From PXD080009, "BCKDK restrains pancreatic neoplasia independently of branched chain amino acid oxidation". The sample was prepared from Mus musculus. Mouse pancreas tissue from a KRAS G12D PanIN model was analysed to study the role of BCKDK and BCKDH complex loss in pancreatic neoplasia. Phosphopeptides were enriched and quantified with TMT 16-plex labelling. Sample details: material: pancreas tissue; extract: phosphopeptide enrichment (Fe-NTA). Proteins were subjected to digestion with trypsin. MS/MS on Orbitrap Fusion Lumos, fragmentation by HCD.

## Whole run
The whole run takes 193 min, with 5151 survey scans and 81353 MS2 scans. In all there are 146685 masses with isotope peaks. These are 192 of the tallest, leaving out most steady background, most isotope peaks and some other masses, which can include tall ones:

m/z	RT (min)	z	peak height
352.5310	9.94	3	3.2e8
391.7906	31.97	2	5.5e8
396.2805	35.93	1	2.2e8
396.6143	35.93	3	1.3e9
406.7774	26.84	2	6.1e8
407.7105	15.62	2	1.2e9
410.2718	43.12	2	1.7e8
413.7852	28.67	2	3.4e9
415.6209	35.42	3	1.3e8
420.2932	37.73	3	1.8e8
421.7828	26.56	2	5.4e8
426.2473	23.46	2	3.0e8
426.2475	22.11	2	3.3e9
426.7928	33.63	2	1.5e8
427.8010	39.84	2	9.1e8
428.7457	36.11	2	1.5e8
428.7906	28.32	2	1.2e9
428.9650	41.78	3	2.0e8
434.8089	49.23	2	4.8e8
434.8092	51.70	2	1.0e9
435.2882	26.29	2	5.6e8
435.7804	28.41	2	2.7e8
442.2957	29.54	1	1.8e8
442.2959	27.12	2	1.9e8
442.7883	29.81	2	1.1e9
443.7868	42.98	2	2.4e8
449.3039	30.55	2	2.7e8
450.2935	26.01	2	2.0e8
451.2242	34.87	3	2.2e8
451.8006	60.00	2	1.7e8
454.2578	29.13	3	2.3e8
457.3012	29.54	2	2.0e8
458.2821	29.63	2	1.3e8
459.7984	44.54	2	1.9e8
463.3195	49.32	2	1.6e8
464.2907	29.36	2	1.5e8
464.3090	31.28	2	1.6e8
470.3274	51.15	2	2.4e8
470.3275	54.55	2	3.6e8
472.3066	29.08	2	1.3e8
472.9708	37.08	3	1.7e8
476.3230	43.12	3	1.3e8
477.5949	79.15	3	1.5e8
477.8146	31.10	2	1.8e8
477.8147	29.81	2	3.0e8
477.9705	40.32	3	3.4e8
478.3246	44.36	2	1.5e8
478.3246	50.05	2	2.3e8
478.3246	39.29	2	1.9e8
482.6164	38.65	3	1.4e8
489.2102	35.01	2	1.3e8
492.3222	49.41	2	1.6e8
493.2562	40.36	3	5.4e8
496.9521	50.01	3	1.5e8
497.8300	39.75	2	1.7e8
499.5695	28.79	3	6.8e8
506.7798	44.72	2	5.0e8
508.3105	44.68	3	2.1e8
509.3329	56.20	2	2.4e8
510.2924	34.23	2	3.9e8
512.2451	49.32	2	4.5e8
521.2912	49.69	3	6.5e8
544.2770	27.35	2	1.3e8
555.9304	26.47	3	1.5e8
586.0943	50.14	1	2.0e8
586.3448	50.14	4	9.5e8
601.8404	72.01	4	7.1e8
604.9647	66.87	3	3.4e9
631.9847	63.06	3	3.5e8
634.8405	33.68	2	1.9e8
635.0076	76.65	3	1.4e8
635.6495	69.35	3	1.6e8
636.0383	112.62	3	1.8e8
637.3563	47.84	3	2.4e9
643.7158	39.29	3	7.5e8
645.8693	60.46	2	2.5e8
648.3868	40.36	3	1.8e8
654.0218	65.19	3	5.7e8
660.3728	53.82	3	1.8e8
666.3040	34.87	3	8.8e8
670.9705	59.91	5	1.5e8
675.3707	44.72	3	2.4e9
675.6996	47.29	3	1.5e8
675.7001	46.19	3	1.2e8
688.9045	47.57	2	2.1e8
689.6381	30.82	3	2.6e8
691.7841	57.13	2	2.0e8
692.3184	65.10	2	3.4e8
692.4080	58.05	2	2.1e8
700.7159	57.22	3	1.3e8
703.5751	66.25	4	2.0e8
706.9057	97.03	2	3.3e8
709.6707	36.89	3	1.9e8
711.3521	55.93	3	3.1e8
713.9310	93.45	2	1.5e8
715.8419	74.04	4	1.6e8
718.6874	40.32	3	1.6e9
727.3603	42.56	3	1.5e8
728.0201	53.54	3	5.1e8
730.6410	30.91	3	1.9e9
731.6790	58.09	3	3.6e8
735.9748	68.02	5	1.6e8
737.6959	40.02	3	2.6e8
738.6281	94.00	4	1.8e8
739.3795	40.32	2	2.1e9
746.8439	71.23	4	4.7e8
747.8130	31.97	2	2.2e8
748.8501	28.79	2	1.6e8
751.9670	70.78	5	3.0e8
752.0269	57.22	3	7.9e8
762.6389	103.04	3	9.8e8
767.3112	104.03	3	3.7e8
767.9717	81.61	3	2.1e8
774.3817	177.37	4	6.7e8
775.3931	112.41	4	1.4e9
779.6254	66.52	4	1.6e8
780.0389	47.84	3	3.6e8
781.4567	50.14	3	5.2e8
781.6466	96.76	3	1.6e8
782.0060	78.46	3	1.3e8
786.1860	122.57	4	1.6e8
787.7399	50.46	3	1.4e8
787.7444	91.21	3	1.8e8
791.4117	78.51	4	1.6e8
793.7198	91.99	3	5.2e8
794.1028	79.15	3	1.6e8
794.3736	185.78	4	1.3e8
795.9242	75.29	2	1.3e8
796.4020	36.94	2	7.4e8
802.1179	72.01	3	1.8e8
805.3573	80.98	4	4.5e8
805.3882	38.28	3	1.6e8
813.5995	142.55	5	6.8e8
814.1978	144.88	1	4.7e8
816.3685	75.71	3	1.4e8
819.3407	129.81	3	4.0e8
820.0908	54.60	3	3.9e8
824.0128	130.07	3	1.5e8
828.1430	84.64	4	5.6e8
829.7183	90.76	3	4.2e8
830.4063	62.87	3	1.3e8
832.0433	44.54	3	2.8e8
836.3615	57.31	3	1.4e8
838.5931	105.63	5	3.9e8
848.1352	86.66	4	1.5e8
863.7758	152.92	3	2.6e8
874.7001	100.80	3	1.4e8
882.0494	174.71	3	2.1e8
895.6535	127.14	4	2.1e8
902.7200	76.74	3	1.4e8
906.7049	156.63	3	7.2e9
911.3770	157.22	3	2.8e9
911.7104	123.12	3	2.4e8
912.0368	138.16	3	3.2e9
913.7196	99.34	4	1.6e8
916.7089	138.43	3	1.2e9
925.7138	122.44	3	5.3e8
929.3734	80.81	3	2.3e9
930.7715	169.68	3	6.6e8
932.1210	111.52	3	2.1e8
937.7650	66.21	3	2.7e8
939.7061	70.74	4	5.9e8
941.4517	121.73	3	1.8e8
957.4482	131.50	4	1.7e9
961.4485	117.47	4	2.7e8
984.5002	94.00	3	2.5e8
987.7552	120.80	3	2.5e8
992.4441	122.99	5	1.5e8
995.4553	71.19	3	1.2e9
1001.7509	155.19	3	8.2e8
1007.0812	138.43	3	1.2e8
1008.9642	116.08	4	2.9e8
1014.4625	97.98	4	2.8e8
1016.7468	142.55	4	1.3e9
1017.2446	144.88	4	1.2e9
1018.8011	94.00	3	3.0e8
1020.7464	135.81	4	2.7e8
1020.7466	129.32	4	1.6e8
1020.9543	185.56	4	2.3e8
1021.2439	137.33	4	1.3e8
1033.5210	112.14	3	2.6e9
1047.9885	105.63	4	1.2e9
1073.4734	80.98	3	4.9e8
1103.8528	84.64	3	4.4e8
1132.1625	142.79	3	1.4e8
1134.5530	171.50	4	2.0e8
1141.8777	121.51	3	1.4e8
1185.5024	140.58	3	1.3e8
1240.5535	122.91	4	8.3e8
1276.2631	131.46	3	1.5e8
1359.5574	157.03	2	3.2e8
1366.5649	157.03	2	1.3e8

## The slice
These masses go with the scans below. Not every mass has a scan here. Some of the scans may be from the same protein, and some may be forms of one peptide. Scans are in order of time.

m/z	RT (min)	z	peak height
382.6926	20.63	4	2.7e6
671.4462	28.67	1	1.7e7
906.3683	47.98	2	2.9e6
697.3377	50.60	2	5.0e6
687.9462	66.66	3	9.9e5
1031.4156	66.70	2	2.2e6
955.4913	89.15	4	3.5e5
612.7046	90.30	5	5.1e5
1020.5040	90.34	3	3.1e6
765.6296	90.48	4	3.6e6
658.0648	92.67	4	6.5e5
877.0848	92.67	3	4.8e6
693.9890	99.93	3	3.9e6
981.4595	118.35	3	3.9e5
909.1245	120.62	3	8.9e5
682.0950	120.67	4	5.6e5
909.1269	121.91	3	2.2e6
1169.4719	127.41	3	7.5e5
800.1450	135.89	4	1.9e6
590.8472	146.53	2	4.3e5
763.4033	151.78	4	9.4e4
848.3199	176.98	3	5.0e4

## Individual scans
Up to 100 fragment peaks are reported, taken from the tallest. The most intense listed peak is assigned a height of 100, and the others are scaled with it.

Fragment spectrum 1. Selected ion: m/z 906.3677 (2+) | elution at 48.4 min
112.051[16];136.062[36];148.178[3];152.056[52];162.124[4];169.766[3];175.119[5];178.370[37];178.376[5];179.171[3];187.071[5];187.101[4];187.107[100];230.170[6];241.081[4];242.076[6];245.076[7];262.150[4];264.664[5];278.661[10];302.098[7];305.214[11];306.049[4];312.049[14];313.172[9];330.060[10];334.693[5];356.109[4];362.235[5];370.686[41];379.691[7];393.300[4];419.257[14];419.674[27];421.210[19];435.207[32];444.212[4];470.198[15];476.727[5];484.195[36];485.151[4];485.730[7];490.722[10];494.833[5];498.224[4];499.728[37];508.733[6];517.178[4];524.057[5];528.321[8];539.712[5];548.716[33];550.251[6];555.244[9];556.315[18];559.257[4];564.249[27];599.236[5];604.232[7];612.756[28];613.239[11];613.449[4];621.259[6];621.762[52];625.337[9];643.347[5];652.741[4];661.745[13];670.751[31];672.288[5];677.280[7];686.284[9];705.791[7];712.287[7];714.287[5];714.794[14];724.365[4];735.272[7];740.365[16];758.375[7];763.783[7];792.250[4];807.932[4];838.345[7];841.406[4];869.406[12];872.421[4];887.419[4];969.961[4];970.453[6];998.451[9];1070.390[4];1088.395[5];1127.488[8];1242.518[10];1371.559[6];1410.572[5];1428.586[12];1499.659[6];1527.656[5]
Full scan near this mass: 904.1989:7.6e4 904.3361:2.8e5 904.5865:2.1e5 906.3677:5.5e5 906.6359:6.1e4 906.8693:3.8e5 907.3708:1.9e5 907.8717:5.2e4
Shortlist:
- [TMTpro]-GGHS[Phospho]DEEEDEGVPA (99%)
Source protein: Golgi-specific brefeldin A-resistance guanine nucleotide exchange factor 1 (Gbf1, Q6DFZ1)
Assigned peaks:
187.107,y2+
362.235,b1+
419.257,b2+
556.315,b3+
838.345,b5+
548.716,b7++
613.239,b8++
670.751,b9++
735.272,b10++
763.783,b11++
625.337,b4-H3PO4+
740.365,b5-H3PO4+
869.406,b6-H3PO4+
998.451,b7-H3PO4+
499.728,b7-H3PO4++
539.712,b7-H2O++
1127.488,b8-H3PO4+
564.249,b8-H3PO4++
604.232,b8-H2O++
1242.518,b9-H3PO4+
621.762,b9-H3PO4++
661.745,b9-H2O++
1371.559,b10-H3PO4+
686.284,b10-H3PO4++
1428.586,b11-H3PO4+
714.794,b11-H3PO4++
1527.656,b12-H3PO4+
528.321,a3+
187.071,internal EG
245.076,internal DE
302.098,internal DEG
305.214,intact tag

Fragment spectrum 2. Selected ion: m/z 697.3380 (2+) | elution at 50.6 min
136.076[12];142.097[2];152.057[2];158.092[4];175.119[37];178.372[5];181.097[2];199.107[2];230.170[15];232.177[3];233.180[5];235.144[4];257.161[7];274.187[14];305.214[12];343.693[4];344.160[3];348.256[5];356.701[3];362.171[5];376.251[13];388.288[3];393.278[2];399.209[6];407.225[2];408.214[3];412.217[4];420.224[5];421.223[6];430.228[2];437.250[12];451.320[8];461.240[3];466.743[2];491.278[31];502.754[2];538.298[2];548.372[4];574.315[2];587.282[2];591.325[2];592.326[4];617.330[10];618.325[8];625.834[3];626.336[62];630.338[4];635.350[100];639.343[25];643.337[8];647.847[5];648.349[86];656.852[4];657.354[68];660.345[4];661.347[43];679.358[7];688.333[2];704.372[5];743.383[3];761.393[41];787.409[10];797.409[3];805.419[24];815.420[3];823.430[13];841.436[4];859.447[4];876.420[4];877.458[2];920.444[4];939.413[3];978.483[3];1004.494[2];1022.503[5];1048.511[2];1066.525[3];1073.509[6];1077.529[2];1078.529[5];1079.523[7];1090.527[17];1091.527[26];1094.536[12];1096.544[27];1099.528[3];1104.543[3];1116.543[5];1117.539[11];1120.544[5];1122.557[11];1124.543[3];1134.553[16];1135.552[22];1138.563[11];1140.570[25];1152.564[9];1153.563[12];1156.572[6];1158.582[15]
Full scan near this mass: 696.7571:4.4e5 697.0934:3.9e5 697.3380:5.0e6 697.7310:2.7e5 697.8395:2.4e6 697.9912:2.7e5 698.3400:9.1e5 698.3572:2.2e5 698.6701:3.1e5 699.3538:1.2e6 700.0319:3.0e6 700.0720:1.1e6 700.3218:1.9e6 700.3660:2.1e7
Shortlist:
- [TMTpro]-ADTS[Phospho]PTYVR (99%)
Source protein: Zinc finger protein 219 (Znf219, Q6IQX8)
Assigned peaks:
175.119,y1+
274.187,y2+
437.250,y3+
538.298,y4+
635.350,y5+
376.251,b1+
491.278,b2+
592.326,b3+
158.092,y1-NH3+
257.161,y2-NH3+
420.224,y3-NH3+
618.325,y5-NH3+
704.372,y6-H3PO4+
805.419,y7-H3PO4+
920.444,y8-H3PO4+
574.315,b3-H2O+
661.347,b4-H3PO4+
859.447,b6-H3PO4+
939.413,b6-H2O+
1022.503,b7-H3PO4+
348.256,a1+
648.349,p-H3PO4++
688.333,p-H2O++
344.160,internal PTY-H2O
362.171,internal PTY
461.240,internal PTYV
136.076,immonium Y
305.214,intact tag

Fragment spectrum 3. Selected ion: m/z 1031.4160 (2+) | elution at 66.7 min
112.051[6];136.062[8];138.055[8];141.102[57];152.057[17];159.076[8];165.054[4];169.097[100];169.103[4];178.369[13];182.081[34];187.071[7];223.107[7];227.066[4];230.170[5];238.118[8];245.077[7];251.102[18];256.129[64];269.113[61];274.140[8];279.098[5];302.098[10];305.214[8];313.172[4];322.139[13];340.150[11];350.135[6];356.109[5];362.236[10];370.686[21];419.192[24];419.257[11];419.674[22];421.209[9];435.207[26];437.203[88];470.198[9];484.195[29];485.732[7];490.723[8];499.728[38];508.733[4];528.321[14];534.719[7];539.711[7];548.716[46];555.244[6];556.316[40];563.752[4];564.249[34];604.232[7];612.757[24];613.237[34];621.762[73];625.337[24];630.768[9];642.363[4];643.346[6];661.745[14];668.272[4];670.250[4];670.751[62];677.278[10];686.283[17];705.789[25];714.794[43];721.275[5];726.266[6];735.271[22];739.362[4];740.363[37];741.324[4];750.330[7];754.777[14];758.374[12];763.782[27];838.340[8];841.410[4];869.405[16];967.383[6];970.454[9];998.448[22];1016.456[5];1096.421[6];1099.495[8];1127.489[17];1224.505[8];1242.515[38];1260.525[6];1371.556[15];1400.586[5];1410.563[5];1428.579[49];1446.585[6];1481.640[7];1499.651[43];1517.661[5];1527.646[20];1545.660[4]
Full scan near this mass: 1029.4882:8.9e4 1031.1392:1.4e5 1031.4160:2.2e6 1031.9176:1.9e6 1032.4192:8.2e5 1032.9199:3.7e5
Against scan 1, the neutral mass is about 250.10 Da heavier. The peaks in common include that scan's b1+, b2+, b3+, b5+, b8++, b9++, b10++ and b11++. Shifted by that mass: scan 1's y2+ to 437.203 (y4+ here).
Shortlist:
- [TMTpro]-GGHS[Phospho]DEEEDEGVPASY (99%)
Source protein: Golgi-specific brefeldin A-resistance guanine nucleotide exchange factor 1 (Gbf1, Q6DFZ1)
Assigned peaks:
182.081,y1+
269.113,y2+
340.150,y3+
437.203,y4+
362.236,b1+
419.257,b2+
556.316,b3+
838.340,b5+
967.383,b6+
1096.421,b7+
613.237,b8++
670.751,b9++
735.271,b10++
763.782,b11++
251.102,y2-H2O+
322.139,y3-H2O+
419.192,y4-H2O+
625.337,b4-H3PO4+
740.363,b5-H3PO4+
869.405,b6-H3PO4+
998.448,b7-H3PO4+
1127.489,b8-H3PO4+
564.249,b8-H3PO4++
604.232,b8-H2O++
1242.515,b9-H3PO4+
621.762,b9-H3PO4++
661.745,b9-H2O++
1371.556,b10-H3PO4+
686.283,b10-H3PO4++
726.266,b10-H2O++
1428.579,b11-H3PO4+
714.794,b11-H3PO4++
754.777,b11-H2O++
1527.646,b12-H3PO4+
528.321,a3+
141.102,internal PA-CO
159.076,internal AS
169.097,internal PA
187.071,internal EG
227.066,internal DE-H2O
238.118,internal PAS-H2O
245.077,internal DE
256.129,internal PAS
302.098,internal DEG
305.214,intact tag

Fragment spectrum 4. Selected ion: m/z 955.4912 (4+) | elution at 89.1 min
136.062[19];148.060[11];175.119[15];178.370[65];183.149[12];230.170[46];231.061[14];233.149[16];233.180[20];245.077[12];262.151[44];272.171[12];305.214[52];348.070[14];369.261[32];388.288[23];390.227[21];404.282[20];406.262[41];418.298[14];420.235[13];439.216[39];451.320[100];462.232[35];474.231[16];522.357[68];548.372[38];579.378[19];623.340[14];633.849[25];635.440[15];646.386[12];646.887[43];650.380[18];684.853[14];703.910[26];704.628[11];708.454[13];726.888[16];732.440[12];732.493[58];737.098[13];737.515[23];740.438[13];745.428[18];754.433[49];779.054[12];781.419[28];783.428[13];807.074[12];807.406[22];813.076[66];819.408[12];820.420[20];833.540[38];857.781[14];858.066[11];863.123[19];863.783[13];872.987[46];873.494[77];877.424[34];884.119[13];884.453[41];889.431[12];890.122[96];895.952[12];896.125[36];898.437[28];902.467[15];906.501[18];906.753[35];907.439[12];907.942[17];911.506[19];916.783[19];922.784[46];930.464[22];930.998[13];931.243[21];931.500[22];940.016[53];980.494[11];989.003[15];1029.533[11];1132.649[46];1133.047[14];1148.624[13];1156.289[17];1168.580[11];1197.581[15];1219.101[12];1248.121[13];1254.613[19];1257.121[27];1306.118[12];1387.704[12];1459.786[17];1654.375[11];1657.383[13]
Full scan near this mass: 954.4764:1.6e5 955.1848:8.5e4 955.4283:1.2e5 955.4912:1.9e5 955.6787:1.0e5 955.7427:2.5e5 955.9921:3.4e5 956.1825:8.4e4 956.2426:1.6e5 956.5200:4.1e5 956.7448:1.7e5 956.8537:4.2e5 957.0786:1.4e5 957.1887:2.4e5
Shortlist:
- [TMTpro]-TPEK[TMTpro]LDNTPAS[Phospho]PPRS[Phospho]PTEPSDTPIAK[TMTpro] (70%)
- [TMTpro]-TPEK[TMTpro]LDNT[Phospho]PASPPRS[Phospho]PTEPSDTPIAK[TMTpro] (15%)
- [TMTpro]-TPEK[TMTpro]LDNTPAS[Phospho]PPRSPT[Phospho]EPSDTPIAK[TMTpro] (5%)
Source protein: Transforming acidic coiled-coil-containing protein 2 (Tacc2, Q9JJG0)
Assigned peaks (first sequence):
451.320,y1+
522.357,y2+
635.440,y3+
732.493,y4+
833.540,y5+
1132.649,y8+
1459.786,y11+
989.003,y15++
406.262,b1+
646.887,b6++
703.910,b7++
754.433,b8++
940.016,y15-H3PO4++
980.494,y15-NH3++
745.428,b8-H2O++
872.987,b11-H3PO4++
930.998,p-H3PO4++++
305.214,intact tag
873.494,b11-H3PO4++ isotope
931.243,p-H3PO4++++ isotope
931.500,p-H3PO4++++ 2nd isotope

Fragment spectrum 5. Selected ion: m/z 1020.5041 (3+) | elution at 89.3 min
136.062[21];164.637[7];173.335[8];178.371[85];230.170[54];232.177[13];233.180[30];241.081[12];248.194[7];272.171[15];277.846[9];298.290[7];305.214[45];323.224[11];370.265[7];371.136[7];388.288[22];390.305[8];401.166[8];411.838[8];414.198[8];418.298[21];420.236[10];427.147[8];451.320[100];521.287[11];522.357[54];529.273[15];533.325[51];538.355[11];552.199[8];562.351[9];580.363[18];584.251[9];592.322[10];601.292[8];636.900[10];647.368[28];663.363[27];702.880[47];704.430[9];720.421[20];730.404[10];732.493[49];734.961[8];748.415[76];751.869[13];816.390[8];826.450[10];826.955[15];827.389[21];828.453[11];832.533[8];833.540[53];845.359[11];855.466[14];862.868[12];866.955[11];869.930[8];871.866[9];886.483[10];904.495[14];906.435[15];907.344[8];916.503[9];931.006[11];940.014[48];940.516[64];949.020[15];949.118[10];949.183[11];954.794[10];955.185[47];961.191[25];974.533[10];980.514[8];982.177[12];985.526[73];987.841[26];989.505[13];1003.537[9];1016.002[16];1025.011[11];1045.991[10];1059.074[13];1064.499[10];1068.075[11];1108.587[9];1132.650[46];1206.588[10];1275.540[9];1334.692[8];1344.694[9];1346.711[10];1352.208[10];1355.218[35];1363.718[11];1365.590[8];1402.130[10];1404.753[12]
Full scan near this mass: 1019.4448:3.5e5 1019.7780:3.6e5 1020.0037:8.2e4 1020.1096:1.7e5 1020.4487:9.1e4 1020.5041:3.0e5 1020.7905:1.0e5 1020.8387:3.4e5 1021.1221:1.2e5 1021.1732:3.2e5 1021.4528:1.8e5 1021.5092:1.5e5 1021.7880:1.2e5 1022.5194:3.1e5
Shortlist:
- [TMTpro]-LDNTPAS[Phospho]PPRS[Phospho]PTEPSDTPIAK[TMTpro] (90%)
- [TMTpro]-LDNTPAS[Phospho]PPRSPT[Phospho]EPSDTPIAK[TMTpro] (5%)
Source protein: Transforming acidic coiled-coil-containing protein 2 (Tacc2, Q9JJG0)
Assigned peaks (first sequence):
451.320,y1+
522.357,y2+
732.493,y4+
833.540,y5+
1132.650,y8+
730.404,y11++
418.298,b1+
533.325,b2+
647.368,b3+
748.415,b4+
916.503,b6+
940.014,y15-H3PO4++
985.526,b7-H3PO4+
751.869,b11-H3PO4++
390.305,a1+
720.421,a4+
987.841,p-H3PO4+++
401.166,internal PSDT
305.214,intact tag
940.516,y15-H3PO4++ isotope

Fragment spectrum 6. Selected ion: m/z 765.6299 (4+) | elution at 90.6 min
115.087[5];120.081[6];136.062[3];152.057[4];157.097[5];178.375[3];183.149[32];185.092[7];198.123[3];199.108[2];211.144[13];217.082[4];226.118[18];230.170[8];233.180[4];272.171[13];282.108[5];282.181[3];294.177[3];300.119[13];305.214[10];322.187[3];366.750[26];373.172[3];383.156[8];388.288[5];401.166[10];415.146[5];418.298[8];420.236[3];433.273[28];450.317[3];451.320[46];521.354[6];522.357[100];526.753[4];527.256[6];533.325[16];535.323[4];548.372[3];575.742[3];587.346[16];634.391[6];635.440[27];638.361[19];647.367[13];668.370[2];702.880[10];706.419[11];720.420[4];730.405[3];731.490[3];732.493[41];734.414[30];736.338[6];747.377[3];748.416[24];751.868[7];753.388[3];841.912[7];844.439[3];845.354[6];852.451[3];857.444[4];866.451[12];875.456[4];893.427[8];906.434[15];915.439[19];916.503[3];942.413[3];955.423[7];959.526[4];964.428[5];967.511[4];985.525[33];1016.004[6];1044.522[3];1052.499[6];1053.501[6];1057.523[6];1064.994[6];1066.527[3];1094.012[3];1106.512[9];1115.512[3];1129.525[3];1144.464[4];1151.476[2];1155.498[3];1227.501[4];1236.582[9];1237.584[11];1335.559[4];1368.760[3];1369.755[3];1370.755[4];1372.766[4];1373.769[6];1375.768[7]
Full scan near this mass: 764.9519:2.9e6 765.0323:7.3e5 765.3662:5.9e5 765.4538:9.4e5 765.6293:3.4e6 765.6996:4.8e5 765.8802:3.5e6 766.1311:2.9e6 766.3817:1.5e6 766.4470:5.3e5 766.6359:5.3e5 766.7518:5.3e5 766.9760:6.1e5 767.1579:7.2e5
The same neutral mass as scan 5, at another charge. Shared peaks include scan 5's b2+, b3+, b4+, b6+, y1+, y2+, y4+ and y11++.
Shortlist:
- [TMTpro]-LDNTPAS[Phospho]PPRS[Phospho]PTEPSDTPIAK[TMTpro] (75%)
- [TMTpro]-LDNTPAS[Phospho]PPRSPT[Phospho]EPSDTPIAK[TMTpro] (15%)
Source protein: Transforming acidic coiled-coil-containing protein 2 (Tacc2, Q9JJG0)
Assigned peaks (first sequence):
451.320,y1+
522.357,y2+
635.440,y3+
732.493,y4+
366.750,y4++
730.405,y11++
418.298,b1+
533.325,b2+
647.367,b3+
748.416,b4+
916.503,b6+
964.428,b14++
985.525,b7-H3PO4+
668.370,b10-H3PO4++
751.868,b11-H3PO4++
915.439,b14-H3PO4++
955.423,b14-H2O++
1064.994,b17-H3PO4++
1115.512,b18-H3PO4++
1155.498,b18-H2O++
720.420,a4+
157.097,internal PS-CO
183.149,internal PI-CO
185.092,internal PS
199.108,internal TP
211.144,internal PI
217.082,internal DT
282.108,internal PSD-H2O
282.181,internal PIA
300.119,internal PSD
401.166,internal PSDT
305.214,intact tag

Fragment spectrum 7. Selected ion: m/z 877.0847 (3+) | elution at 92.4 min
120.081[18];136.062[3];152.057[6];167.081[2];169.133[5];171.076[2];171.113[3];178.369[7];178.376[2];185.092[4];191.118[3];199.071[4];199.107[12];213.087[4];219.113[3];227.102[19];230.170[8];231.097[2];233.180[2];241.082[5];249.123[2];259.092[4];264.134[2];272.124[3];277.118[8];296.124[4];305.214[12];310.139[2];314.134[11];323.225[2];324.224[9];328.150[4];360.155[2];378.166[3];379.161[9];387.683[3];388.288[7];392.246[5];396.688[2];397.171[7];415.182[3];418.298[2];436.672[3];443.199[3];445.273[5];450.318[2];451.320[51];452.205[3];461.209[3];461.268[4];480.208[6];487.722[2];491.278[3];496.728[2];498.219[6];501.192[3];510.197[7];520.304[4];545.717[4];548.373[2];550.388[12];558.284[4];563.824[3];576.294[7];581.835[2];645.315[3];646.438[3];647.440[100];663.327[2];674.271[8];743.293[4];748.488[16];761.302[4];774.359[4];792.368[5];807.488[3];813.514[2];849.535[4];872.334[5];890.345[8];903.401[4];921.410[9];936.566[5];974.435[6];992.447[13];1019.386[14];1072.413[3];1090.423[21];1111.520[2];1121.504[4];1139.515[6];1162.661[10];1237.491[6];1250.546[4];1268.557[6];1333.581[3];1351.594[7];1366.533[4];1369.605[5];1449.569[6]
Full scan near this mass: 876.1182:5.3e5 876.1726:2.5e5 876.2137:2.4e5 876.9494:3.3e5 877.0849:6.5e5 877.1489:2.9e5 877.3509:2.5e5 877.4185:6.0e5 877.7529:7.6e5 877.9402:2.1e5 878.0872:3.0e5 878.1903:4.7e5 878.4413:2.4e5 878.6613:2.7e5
Shortlist:
- [TMTpro]-SS[Phospho]DSEEAFETPESTTPVK[TMTpro] (95%)
- [TMTpro]-S[Phospho]SDSEEAFETPESTTPVK[TMTpro] (5%)
Source protein: Transforming acidic coiled-coil-containing protein 2 (Tacc2, Q9JJG0)
Assigned peaks (first sequence):
451.320,y1+
550.388,y2+
647.440,y3+
324.224,y3++
748.488,y4+
849.535,y5+
936.566,y6+
1162.661,y8+
581.835,y8++
392.246,b1+
674.271,b3+
761.302,b4+
890.345,b5+
1019.386,b6+
1090.423,b7+
1237.491,b8+
1366.533,b9+
461.268,b2-H3PO4+
576.294,b3-H3PO4+
663.327,b4-H3PO4+
743.293,b4-H2O+
792.368,b5-H3PO4+
872.334,b5-H2O+
921.410,b6-H3PO4+
992.447,b7-H3PO4+
1072.413,b7-H2O+
1139.515,b8-H3PO4+
1268.557,b9-H3PO4+
1369.605,b10-H3PO4+
1449.569,b10-H2O+
171.113,internal TP-CO
191.118,internal AF-CO
199.107,internal TP
213.087,internal ET-H2O
219.113,internal AF
227.102,internal PE
231.097,internal ET
241.082,internal EE-H2O
249.123,internal FE-CO
259.092,internal EE
277.118,internal FE
296.124,internal PES-H2O
310.139,internal ETP-H2O
314.134,internal PES
328.150,internal ETP
360.155,internal FET-H2O
378.166,internal FET
415.182,internal TPES
120.081,immonium F
305.214,intact tag

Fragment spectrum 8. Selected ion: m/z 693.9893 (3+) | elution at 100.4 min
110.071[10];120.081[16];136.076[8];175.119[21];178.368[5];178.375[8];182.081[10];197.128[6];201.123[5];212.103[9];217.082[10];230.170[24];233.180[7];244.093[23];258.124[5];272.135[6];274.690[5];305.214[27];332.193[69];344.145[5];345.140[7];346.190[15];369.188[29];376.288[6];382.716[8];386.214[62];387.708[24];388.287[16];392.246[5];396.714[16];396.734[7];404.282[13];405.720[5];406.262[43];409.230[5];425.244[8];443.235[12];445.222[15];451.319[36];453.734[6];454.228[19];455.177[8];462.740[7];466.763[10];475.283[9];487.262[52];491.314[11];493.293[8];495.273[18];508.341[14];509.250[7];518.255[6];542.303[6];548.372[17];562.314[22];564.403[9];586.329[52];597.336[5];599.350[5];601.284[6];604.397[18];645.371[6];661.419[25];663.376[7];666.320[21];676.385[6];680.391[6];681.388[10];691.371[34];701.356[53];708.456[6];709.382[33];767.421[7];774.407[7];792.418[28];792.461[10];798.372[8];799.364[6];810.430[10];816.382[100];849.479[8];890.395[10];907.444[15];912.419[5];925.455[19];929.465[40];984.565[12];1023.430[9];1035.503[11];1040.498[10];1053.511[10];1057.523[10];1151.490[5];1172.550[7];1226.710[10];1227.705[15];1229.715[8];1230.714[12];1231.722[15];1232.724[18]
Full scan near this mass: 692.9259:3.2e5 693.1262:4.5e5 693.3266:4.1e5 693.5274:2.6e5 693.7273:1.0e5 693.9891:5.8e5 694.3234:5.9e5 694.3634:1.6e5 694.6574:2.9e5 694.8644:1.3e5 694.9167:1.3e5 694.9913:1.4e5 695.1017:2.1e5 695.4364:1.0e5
Shortlist:
- [TMTpro]-TSS[Phospho]FTDQLDDVTPNR (95%)
Source protein: Golgin subfamily A member 4 (Golga4, Q91VW5)
Assigned peaks:
175.119,y1+
386.214,y3+
487.262,y4+
586.329,y5+
701.356,y6+
816.382,y7+
929.465,y8+
1057.523,y9+
1172.550,y10+
406.262,b1+
493.293,b2+
1023.430,b6+
1151.490,b7+
272.135,y2-NH3+
369.188,y3-NH3+
798.372,y7-H2O+
1040.498,y9-NH3+
475.283,b2-H2O+
562.314,b3-H3PO4+
709.382,b4-H3PO4+
810.430,b5-H3PO4+
890.395,b5-H2O+
925.455,b6-H3PO4+
1053.511,b7-H3PO4+
201.123,internal VT
212.103,internal PN
217.082,internal TD
244.093,internal DQ
344.145,internal LDD
345.140,internal TDQ
120.081,immonium F
305.214,intact tag

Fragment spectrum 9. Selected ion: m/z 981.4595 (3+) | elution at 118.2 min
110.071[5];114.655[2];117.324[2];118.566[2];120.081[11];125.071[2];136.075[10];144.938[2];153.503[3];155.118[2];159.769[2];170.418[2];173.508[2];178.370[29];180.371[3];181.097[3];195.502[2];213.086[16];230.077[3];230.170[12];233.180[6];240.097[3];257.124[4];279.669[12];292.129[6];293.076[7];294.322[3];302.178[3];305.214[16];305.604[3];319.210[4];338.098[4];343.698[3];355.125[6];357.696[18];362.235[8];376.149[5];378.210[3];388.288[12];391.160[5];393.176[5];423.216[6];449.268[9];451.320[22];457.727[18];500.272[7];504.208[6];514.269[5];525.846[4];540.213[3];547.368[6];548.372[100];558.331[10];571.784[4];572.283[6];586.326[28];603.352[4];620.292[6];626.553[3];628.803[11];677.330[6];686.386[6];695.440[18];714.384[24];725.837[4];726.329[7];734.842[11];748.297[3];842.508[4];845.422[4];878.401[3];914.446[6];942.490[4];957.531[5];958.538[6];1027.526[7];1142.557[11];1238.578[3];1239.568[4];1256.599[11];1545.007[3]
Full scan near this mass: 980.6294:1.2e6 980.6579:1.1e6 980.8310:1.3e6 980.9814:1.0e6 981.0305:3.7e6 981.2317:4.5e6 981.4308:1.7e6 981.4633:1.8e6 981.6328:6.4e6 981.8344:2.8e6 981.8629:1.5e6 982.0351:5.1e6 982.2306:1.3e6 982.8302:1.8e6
Shortlist:
- [TMTpro]-GSHQMS[Phospho]LDNPDYQQDFFPK[TMTpro] (99%)
Source protein: Epidermal growth factor receptor (Egfr, Q01279)
Assigned peaks:
451.320,y1+
548.372,y2+
695.440,y3+
842.508,y4+
957.531,y5+
362.235,b1+
449.268,b2+
586.326,b3+
714.384,b4+
357.696,b4++
845.422,b5+
423.216,b5++
914.446,b6-H3PO4+
457.727,b6-H3PO4++
1027.526,b7-H3PO4+
514.269,b7-H3PO4++
1142.557,b8-H3PO4+
571.784,b8-H3PO4++
1256.599,b9-H3PO4+
628.803,b9-H3PO4++
677.330,b10-H3PO4++
734.842,b11-H3PO4++
558.331,a3+
686.386,a4+
213.086,internal PD
230.077,internal DN
257.124,internal QQ
292.129,internal YQ
376.149,internal PDY
391.160,internal QDF
504.208,internal PDYQ
110.071,immonium H
120.081,immonium F
136.075,immonium Y
305.214,intact tag
572.283,b8-H3PO4++ isotope
958.538,y5+ isotope

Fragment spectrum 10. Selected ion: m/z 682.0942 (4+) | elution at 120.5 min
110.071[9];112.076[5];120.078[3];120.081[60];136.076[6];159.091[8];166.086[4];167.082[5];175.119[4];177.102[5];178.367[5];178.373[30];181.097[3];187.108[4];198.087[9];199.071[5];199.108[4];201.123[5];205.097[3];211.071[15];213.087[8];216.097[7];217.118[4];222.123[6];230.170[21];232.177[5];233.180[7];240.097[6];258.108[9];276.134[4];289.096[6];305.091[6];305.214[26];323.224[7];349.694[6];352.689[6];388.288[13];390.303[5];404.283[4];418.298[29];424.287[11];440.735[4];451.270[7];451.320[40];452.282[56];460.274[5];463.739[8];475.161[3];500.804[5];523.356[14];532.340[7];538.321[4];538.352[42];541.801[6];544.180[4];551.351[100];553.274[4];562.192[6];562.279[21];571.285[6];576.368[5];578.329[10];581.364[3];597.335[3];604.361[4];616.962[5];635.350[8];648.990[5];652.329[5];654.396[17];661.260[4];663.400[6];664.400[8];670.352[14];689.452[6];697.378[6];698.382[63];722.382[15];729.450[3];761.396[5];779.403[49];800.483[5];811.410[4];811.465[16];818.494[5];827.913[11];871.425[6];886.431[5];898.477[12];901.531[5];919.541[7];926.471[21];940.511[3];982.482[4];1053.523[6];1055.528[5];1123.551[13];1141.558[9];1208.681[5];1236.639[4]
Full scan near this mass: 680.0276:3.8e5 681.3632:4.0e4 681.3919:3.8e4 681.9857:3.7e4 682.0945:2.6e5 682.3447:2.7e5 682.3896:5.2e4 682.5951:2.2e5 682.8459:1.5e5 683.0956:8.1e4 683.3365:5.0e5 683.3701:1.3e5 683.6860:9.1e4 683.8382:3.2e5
Shortlist:
- [TMTpro]-LC[Carbamidomethyl]GSGFQSIVSGC[Carbamidomethyl]QEIC[Carbamidomethyl]SK[TMTpro] (99%)
Source protein: 3-ketoacyl-CoA thiolase, mitochondrial (Acaa2, Q8BWT1)
Assigned peaks:
451.320,y1+
538.352,y2+
698.382,y3+
349.694,y3++
811.465,y4+
940.511,y5+
418.298,b1+
578.329,b2+
635.350,b3+
722.382,b4+
779.403,b5+
926.471,b6+
1141.558,b8+
827.913,y12-NH3++
761.396,b5-H2O+
1123.551,b8-H2O+
1236.639,b9-H2O+
390.303,a1+
898.477,a6+
305.091,internal C[Carbamidomethyl]GS
475.161,internal GC[Carbamidomethyl]QE
120.081,immonium F
305.214,intact tag

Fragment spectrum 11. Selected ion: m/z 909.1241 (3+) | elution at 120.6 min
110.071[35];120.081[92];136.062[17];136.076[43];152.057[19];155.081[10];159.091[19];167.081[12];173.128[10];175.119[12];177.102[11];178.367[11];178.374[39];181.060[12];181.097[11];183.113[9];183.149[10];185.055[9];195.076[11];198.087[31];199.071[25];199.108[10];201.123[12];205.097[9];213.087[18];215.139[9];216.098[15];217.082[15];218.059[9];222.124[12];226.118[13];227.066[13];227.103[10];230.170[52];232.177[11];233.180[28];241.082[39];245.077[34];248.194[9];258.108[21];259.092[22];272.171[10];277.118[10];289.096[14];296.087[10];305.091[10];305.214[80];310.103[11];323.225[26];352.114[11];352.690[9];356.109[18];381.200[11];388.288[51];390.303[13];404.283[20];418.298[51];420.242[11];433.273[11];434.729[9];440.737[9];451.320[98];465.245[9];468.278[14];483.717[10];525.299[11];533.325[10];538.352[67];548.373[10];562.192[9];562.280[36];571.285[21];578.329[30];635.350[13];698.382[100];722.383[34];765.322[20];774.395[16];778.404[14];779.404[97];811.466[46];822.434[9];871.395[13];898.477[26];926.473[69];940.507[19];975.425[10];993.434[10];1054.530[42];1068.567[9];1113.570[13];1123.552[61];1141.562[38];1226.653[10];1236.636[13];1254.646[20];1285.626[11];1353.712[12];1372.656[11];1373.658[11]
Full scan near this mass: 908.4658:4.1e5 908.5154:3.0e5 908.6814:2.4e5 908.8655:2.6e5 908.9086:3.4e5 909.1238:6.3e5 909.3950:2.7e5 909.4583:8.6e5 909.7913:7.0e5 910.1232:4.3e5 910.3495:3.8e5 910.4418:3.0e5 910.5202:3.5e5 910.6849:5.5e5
The same neutral mass as scan 10, in a different charge state and at about the same time. The peaks in common include that scan's b5+, b6+, b8+, y1+, y2+, y3+, y4+ and y5+.
Shortlist:
- [TMTpro]-LC[Carbamidomethyl]GSGFQSIVSGC[Carbamidomethyl]QEIC[Carbamidomethyl]SK[TMTpro] (99%)
Source protein: 3-ketoacyl-CoA thiolase, mitochondrial (Acaa2, Q8BWT1)
Assigned peaks:
451.320,y1+
538.352,y2+
698.382,y3+
811.466,y4+
940.507,y5+
1068.567,y6+
1285.626,y8+
1372.656,y9+
418.298,b1+
578.329,b2+
635.350,b3+
722.383,b4+
779.404,b5+
926.473,b6+
1054.530,b7+
1141.562,b8+
1254.646,b9+
1353.712,b10+
1123.552,b8-H2O+
1236.636,b9-H2O+
390.303,a1+
898.477,a6+
1113.570,a8+
1226.653,a9+
173.128,internal SI-CO
177.102,internal GF-CO
183.113,internal SI-H2O
198.087,internal QS-H2O
201.123,internal SI
205.097,internal GF
216.098,internal QS
218.059,internal C[Carbamidomethyl]G
258.108,internal QE
289.096,internal C[Carbamidomethyl]Q
305.091,internal C[Carbamidomethyl]GS
120.081,immonium F
305.214,intact tag
1373.658,y9+ isotope

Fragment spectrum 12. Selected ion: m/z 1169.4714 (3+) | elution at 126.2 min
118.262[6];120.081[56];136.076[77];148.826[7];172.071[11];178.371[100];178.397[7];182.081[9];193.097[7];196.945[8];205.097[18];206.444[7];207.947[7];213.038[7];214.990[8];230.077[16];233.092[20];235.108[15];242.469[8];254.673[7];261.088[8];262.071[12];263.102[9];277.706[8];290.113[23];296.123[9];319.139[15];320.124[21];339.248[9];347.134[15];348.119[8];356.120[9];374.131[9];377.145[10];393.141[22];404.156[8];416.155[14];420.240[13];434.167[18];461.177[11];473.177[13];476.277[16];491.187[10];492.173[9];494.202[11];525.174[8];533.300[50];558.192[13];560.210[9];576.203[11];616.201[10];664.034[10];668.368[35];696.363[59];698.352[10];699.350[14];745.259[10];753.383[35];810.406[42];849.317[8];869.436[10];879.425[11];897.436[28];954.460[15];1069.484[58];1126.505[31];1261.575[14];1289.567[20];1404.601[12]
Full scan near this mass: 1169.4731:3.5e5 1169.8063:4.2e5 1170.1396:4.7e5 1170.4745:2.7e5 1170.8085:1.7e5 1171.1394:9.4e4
Shortlist: no confident match

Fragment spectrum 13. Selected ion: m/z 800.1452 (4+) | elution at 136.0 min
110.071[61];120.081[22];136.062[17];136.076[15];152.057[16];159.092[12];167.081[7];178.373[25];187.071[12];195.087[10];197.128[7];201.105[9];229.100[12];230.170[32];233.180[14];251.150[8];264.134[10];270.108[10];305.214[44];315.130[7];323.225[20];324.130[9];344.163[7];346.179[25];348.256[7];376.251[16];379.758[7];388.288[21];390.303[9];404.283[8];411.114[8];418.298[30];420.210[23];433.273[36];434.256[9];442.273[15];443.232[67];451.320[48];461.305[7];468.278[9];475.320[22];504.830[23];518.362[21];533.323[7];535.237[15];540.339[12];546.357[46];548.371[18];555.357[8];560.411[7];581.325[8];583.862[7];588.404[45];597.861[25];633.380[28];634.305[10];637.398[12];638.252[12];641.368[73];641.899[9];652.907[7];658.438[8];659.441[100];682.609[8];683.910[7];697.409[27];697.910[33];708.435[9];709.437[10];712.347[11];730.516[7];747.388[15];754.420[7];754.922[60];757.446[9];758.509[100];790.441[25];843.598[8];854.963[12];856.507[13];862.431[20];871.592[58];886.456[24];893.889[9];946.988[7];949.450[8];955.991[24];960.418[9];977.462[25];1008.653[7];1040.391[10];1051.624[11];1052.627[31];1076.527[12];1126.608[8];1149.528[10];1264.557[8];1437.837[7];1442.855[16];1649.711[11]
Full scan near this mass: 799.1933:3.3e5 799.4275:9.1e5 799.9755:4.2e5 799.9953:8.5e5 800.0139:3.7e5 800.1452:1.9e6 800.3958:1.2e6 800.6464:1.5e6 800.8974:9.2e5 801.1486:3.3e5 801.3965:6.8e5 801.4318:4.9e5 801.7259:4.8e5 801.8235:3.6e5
Shortlist:
- [TMTpro]-LGIAVIHGEAQDAESDLVDGRHS[Phospho]PPMV (99%)
Source protein: Phosphoribosyl pyrophosphate synthase-associated protein 2 (Prpsap2, Q8R574)
Assigned peaks:
346.179,y3+
443.232,y4+
960.418,y8+
418.298,b1+
475.320,b2+
588.404,b3+
659.441,b4+
758.509,b5+
871.592,b6+
1008.653,b7+
504.830,b7++
597.861,b9++
633.380,b10++
697.409,b11++
754.922,b12++
790.441,b13++
854.963,b14++
955.991,b16++
862.431,y8-H3PO4+
977.462,y9-H3PO4+
1076.527,y10-H3PO4+
946.988,b16-H2O++
390.303,a1+
560.411,a3+
730.516,a5+
843.598,a6+
187.071,internal GE
195.087,internal HG
201.105,internal PM-CO
229.100,internal PM
251.150,internal IH
315.130,internal AQD
324.130,internal HGE
110.071,immonium H
305.214,intact tag
697.910,b11++ isotope

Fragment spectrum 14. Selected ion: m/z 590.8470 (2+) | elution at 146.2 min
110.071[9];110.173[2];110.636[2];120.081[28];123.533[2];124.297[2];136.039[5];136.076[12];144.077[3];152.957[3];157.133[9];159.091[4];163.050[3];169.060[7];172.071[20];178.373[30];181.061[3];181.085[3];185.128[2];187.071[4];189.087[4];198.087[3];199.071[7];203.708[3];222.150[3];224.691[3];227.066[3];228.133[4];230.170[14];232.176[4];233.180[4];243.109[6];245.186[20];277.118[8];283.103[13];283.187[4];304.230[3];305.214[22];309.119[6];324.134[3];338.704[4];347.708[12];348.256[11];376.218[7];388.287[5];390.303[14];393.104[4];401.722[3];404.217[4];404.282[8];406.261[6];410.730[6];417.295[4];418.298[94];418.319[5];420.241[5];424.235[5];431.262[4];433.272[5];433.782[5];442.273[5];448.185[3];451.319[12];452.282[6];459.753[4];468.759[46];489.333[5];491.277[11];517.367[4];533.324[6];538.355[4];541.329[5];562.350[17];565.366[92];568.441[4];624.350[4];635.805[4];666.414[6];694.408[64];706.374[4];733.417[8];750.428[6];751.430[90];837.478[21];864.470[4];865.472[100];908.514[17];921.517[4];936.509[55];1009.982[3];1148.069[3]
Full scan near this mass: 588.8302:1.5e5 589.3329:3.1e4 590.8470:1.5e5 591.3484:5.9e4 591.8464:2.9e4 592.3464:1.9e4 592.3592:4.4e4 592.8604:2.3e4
Shortlist:
- [TMTpro]-LFEGNALL (98%)
Source protein: Small ribosomal subunit protein uS4 (Rps9, Q6ZWN5)
Assigned peaks:
245.186,y2+
418.298,b1+
565.366,b2+
694.408,b3+
751.430,b4+
865.472,b5+
936.509,b6+
733.417,b4-H2O+
390.303,a1+
666.414,a3+
837.478,a5+
908.514,a6+
144.077,internal GN-CO
157.133,internal AL-CO
169.060,internal EG-H2O
172.071,internal GN
185.128,internal AL
187.071,internal EG
243.109,internal GNA
277.118,internal FE
448.185,internal FEGN
120.081,immonium F
305.214,intact tag

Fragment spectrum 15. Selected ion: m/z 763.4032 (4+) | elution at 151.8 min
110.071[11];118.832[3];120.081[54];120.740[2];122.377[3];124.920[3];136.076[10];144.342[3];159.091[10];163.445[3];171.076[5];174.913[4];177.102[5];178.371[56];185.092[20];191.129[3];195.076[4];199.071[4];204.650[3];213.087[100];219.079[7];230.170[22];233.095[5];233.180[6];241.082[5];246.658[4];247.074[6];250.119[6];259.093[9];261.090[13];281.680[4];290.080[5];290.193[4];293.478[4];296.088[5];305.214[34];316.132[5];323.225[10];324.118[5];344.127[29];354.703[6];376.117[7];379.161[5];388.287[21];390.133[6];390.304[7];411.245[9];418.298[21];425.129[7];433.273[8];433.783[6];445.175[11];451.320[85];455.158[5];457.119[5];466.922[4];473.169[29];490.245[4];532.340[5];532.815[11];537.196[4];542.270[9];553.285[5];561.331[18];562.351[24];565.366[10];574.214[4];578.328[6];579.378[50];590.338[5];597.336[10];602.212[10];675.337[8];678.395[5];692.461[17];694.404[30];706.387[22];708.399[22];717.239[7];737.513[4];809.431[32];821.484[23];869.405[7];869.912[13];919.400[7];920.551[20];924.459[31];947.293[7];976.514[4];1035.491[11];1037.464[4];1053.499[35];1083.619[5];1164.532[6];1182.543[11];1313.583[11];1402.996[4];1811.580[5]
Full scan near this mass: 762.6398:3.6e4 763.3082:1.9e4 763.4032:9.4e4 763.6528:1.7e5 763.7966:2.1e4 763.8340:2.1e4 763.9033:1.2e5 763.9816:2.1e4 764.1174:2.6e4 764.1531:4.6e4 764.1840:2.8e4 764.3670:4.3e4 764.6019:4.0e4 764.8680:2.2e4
Shortlist:
- [TMTpro]-QQFLVYC[Carbamidomethyl]EIDGSGNGWTVLQK[TMTpro] (90%)
Source protein: Fibrinogen gamma chain (Fgg, Q8VCM7)
Assigned peaks:
451.320,y1+
579.378,y2+
290.193,y2++
692.461,y3+
433.273,b1+
561.331,b2+
708.399,b3+
821.484,b4+
920.551,b5+
1083.619,b6+
562.351,y2-NH3+
281.680,y2-NH3++
120.081,immonium F
136.076,immonium Y
159.091,immonium W
305.214,intact tag

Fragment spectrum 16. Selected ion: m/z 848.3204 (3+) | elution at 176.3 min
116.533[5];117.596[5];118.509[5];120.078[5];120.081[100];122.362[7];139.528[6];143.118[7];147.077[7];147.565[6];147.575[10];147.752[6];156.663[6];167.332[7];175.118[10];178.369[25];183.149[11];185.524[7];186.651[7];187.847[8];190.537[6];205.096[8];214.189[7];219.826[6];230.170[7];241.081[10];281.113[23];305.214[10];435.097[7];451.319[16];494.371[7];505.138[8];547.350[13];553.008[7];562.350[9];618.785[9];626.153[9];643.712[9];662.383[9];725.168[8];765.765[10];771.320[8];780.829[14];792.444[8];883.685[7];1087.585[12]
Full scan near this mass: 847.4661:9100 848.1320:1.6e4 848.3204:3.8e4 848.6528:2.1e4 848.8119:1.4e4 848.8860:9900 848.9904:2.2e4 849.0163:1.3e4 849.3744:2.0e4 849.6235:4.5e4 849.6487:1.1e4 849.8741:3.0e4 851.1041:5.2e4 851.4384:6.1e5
Shortlist: unknown

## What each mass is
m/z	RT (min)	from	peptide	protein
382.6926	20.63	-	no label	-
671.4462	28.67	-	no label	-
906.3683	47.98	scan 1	[TMTpro]-GGHS[Phospho]DEEEDEGVPA	Gbf1
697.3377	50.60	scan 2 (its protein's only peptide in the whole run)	[TMTpro]-ADTS[Phospho]PTYVR	Znf219 (rests on one peptide)
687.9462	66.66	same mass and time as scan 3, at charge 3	[TMTpro]-GGHS[Phospho]DEEEDEGVPASY	Gbf1
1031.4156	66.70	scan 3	[TMTpro]-GGHS[Phospho]DEEEDEGVPASY	Gbf1
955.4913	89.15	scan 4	[TMTpro]-TPEK[TMTpro]LDNTPAS[Phospho]PPRS[Phospho]PTEPSDTPIAK[TMTpro] (site uncertain)	Tacc2
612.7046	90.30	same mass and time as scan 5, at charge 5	[TMTpro]-LDNTPAS[Phospho]PPRS[Phospho]PTEPSDTPIAK[TMTpro] (site uncertain)	Tacc2
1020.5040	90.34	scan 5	[TMTpro]-LDNTPAS[Phospho]PPRS[Phospho]PTEPSDTPIAK[TMTpro] (site uncertain)	Tacc2
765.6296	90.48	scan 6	[TMTpro]-LDNTPAS[Phospho]PPRS[Phospho]PTEPSDTPIAK[TMTpro] (site uncertain)	Tacc2
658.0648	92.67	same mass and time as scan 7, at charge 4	[TMTpro]-SS[Phospho]DSEEAFETPESTTPVK[TMTpro] (site uncertain)	Tacc2
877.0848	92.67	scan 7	[TMTpro]-SS[Phospho]DSEEAFETPESTTPVK[TMTpro] (site uncertain)	Tacc2
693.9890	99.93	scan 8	[TMTpro]-TSS[Phospho]FTDQLDDVTPNR	Golga4
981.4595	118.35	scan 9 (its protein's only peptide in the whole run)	[TMTpro]-GSHQMS[Phospho]LDNPDYQQDFFPK[TMTpro]	Egfr (rests on one peptide)
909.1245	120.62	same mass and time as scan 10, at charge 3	[TMTpro]-LC[Carbamidomethyl]GSGFQSIVSGC[Carbamidomethyl]QEIC[Carbamidomethyl]SK[TMTpro]	Acaa2
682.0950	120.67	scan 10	[TMTpro]-LC[Carbamidomethyl]GSGFQSIVSGC[Carbamidomethyl]QEIC[Carbamidomethyl]SK[TMTpro]	Acaa2
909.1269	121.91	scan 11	[TMTpro]-LC[Carbamidomethyl]GSGFQSIVSGC[Carbamidomethyl]QEIC[Carbamidomethyl]SK[TMTpro]	Acaa2
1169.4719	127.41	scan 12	no label	-
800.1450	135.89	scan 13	[TMTpro]-LGIAVIHGEAQDAESDLVDGRHS[Phospho]PPMV	Prpsap2
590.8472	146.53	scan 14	[TMTpro]-LFEGNALL	Rps9
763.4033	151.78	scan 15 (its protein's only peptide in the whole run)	[TMTpro]-QQFLVYC[Carbamidomethyl]EIDGSGNGWTVLQK[TMTpro]	Fgg (rests on one peptide)
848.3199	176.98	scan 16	no label	-

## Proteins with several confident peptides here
- Scans 1 and 3: 2 peptides of Golgi-specific brefeldin A-resistance guanine nucleotide exchange factor 1 (Gbf1, Q6DFZ1). These scans cover residues 1474-1489 of its 1861 residues.
- Scans 4, 5, 6 and 7: 3 peptides of Transforming acidic coiled-coil-containing protein 2 (Tacc2, Q9JJG0). These scans cover residues 138-155 and 500-525 of its 1149 residues.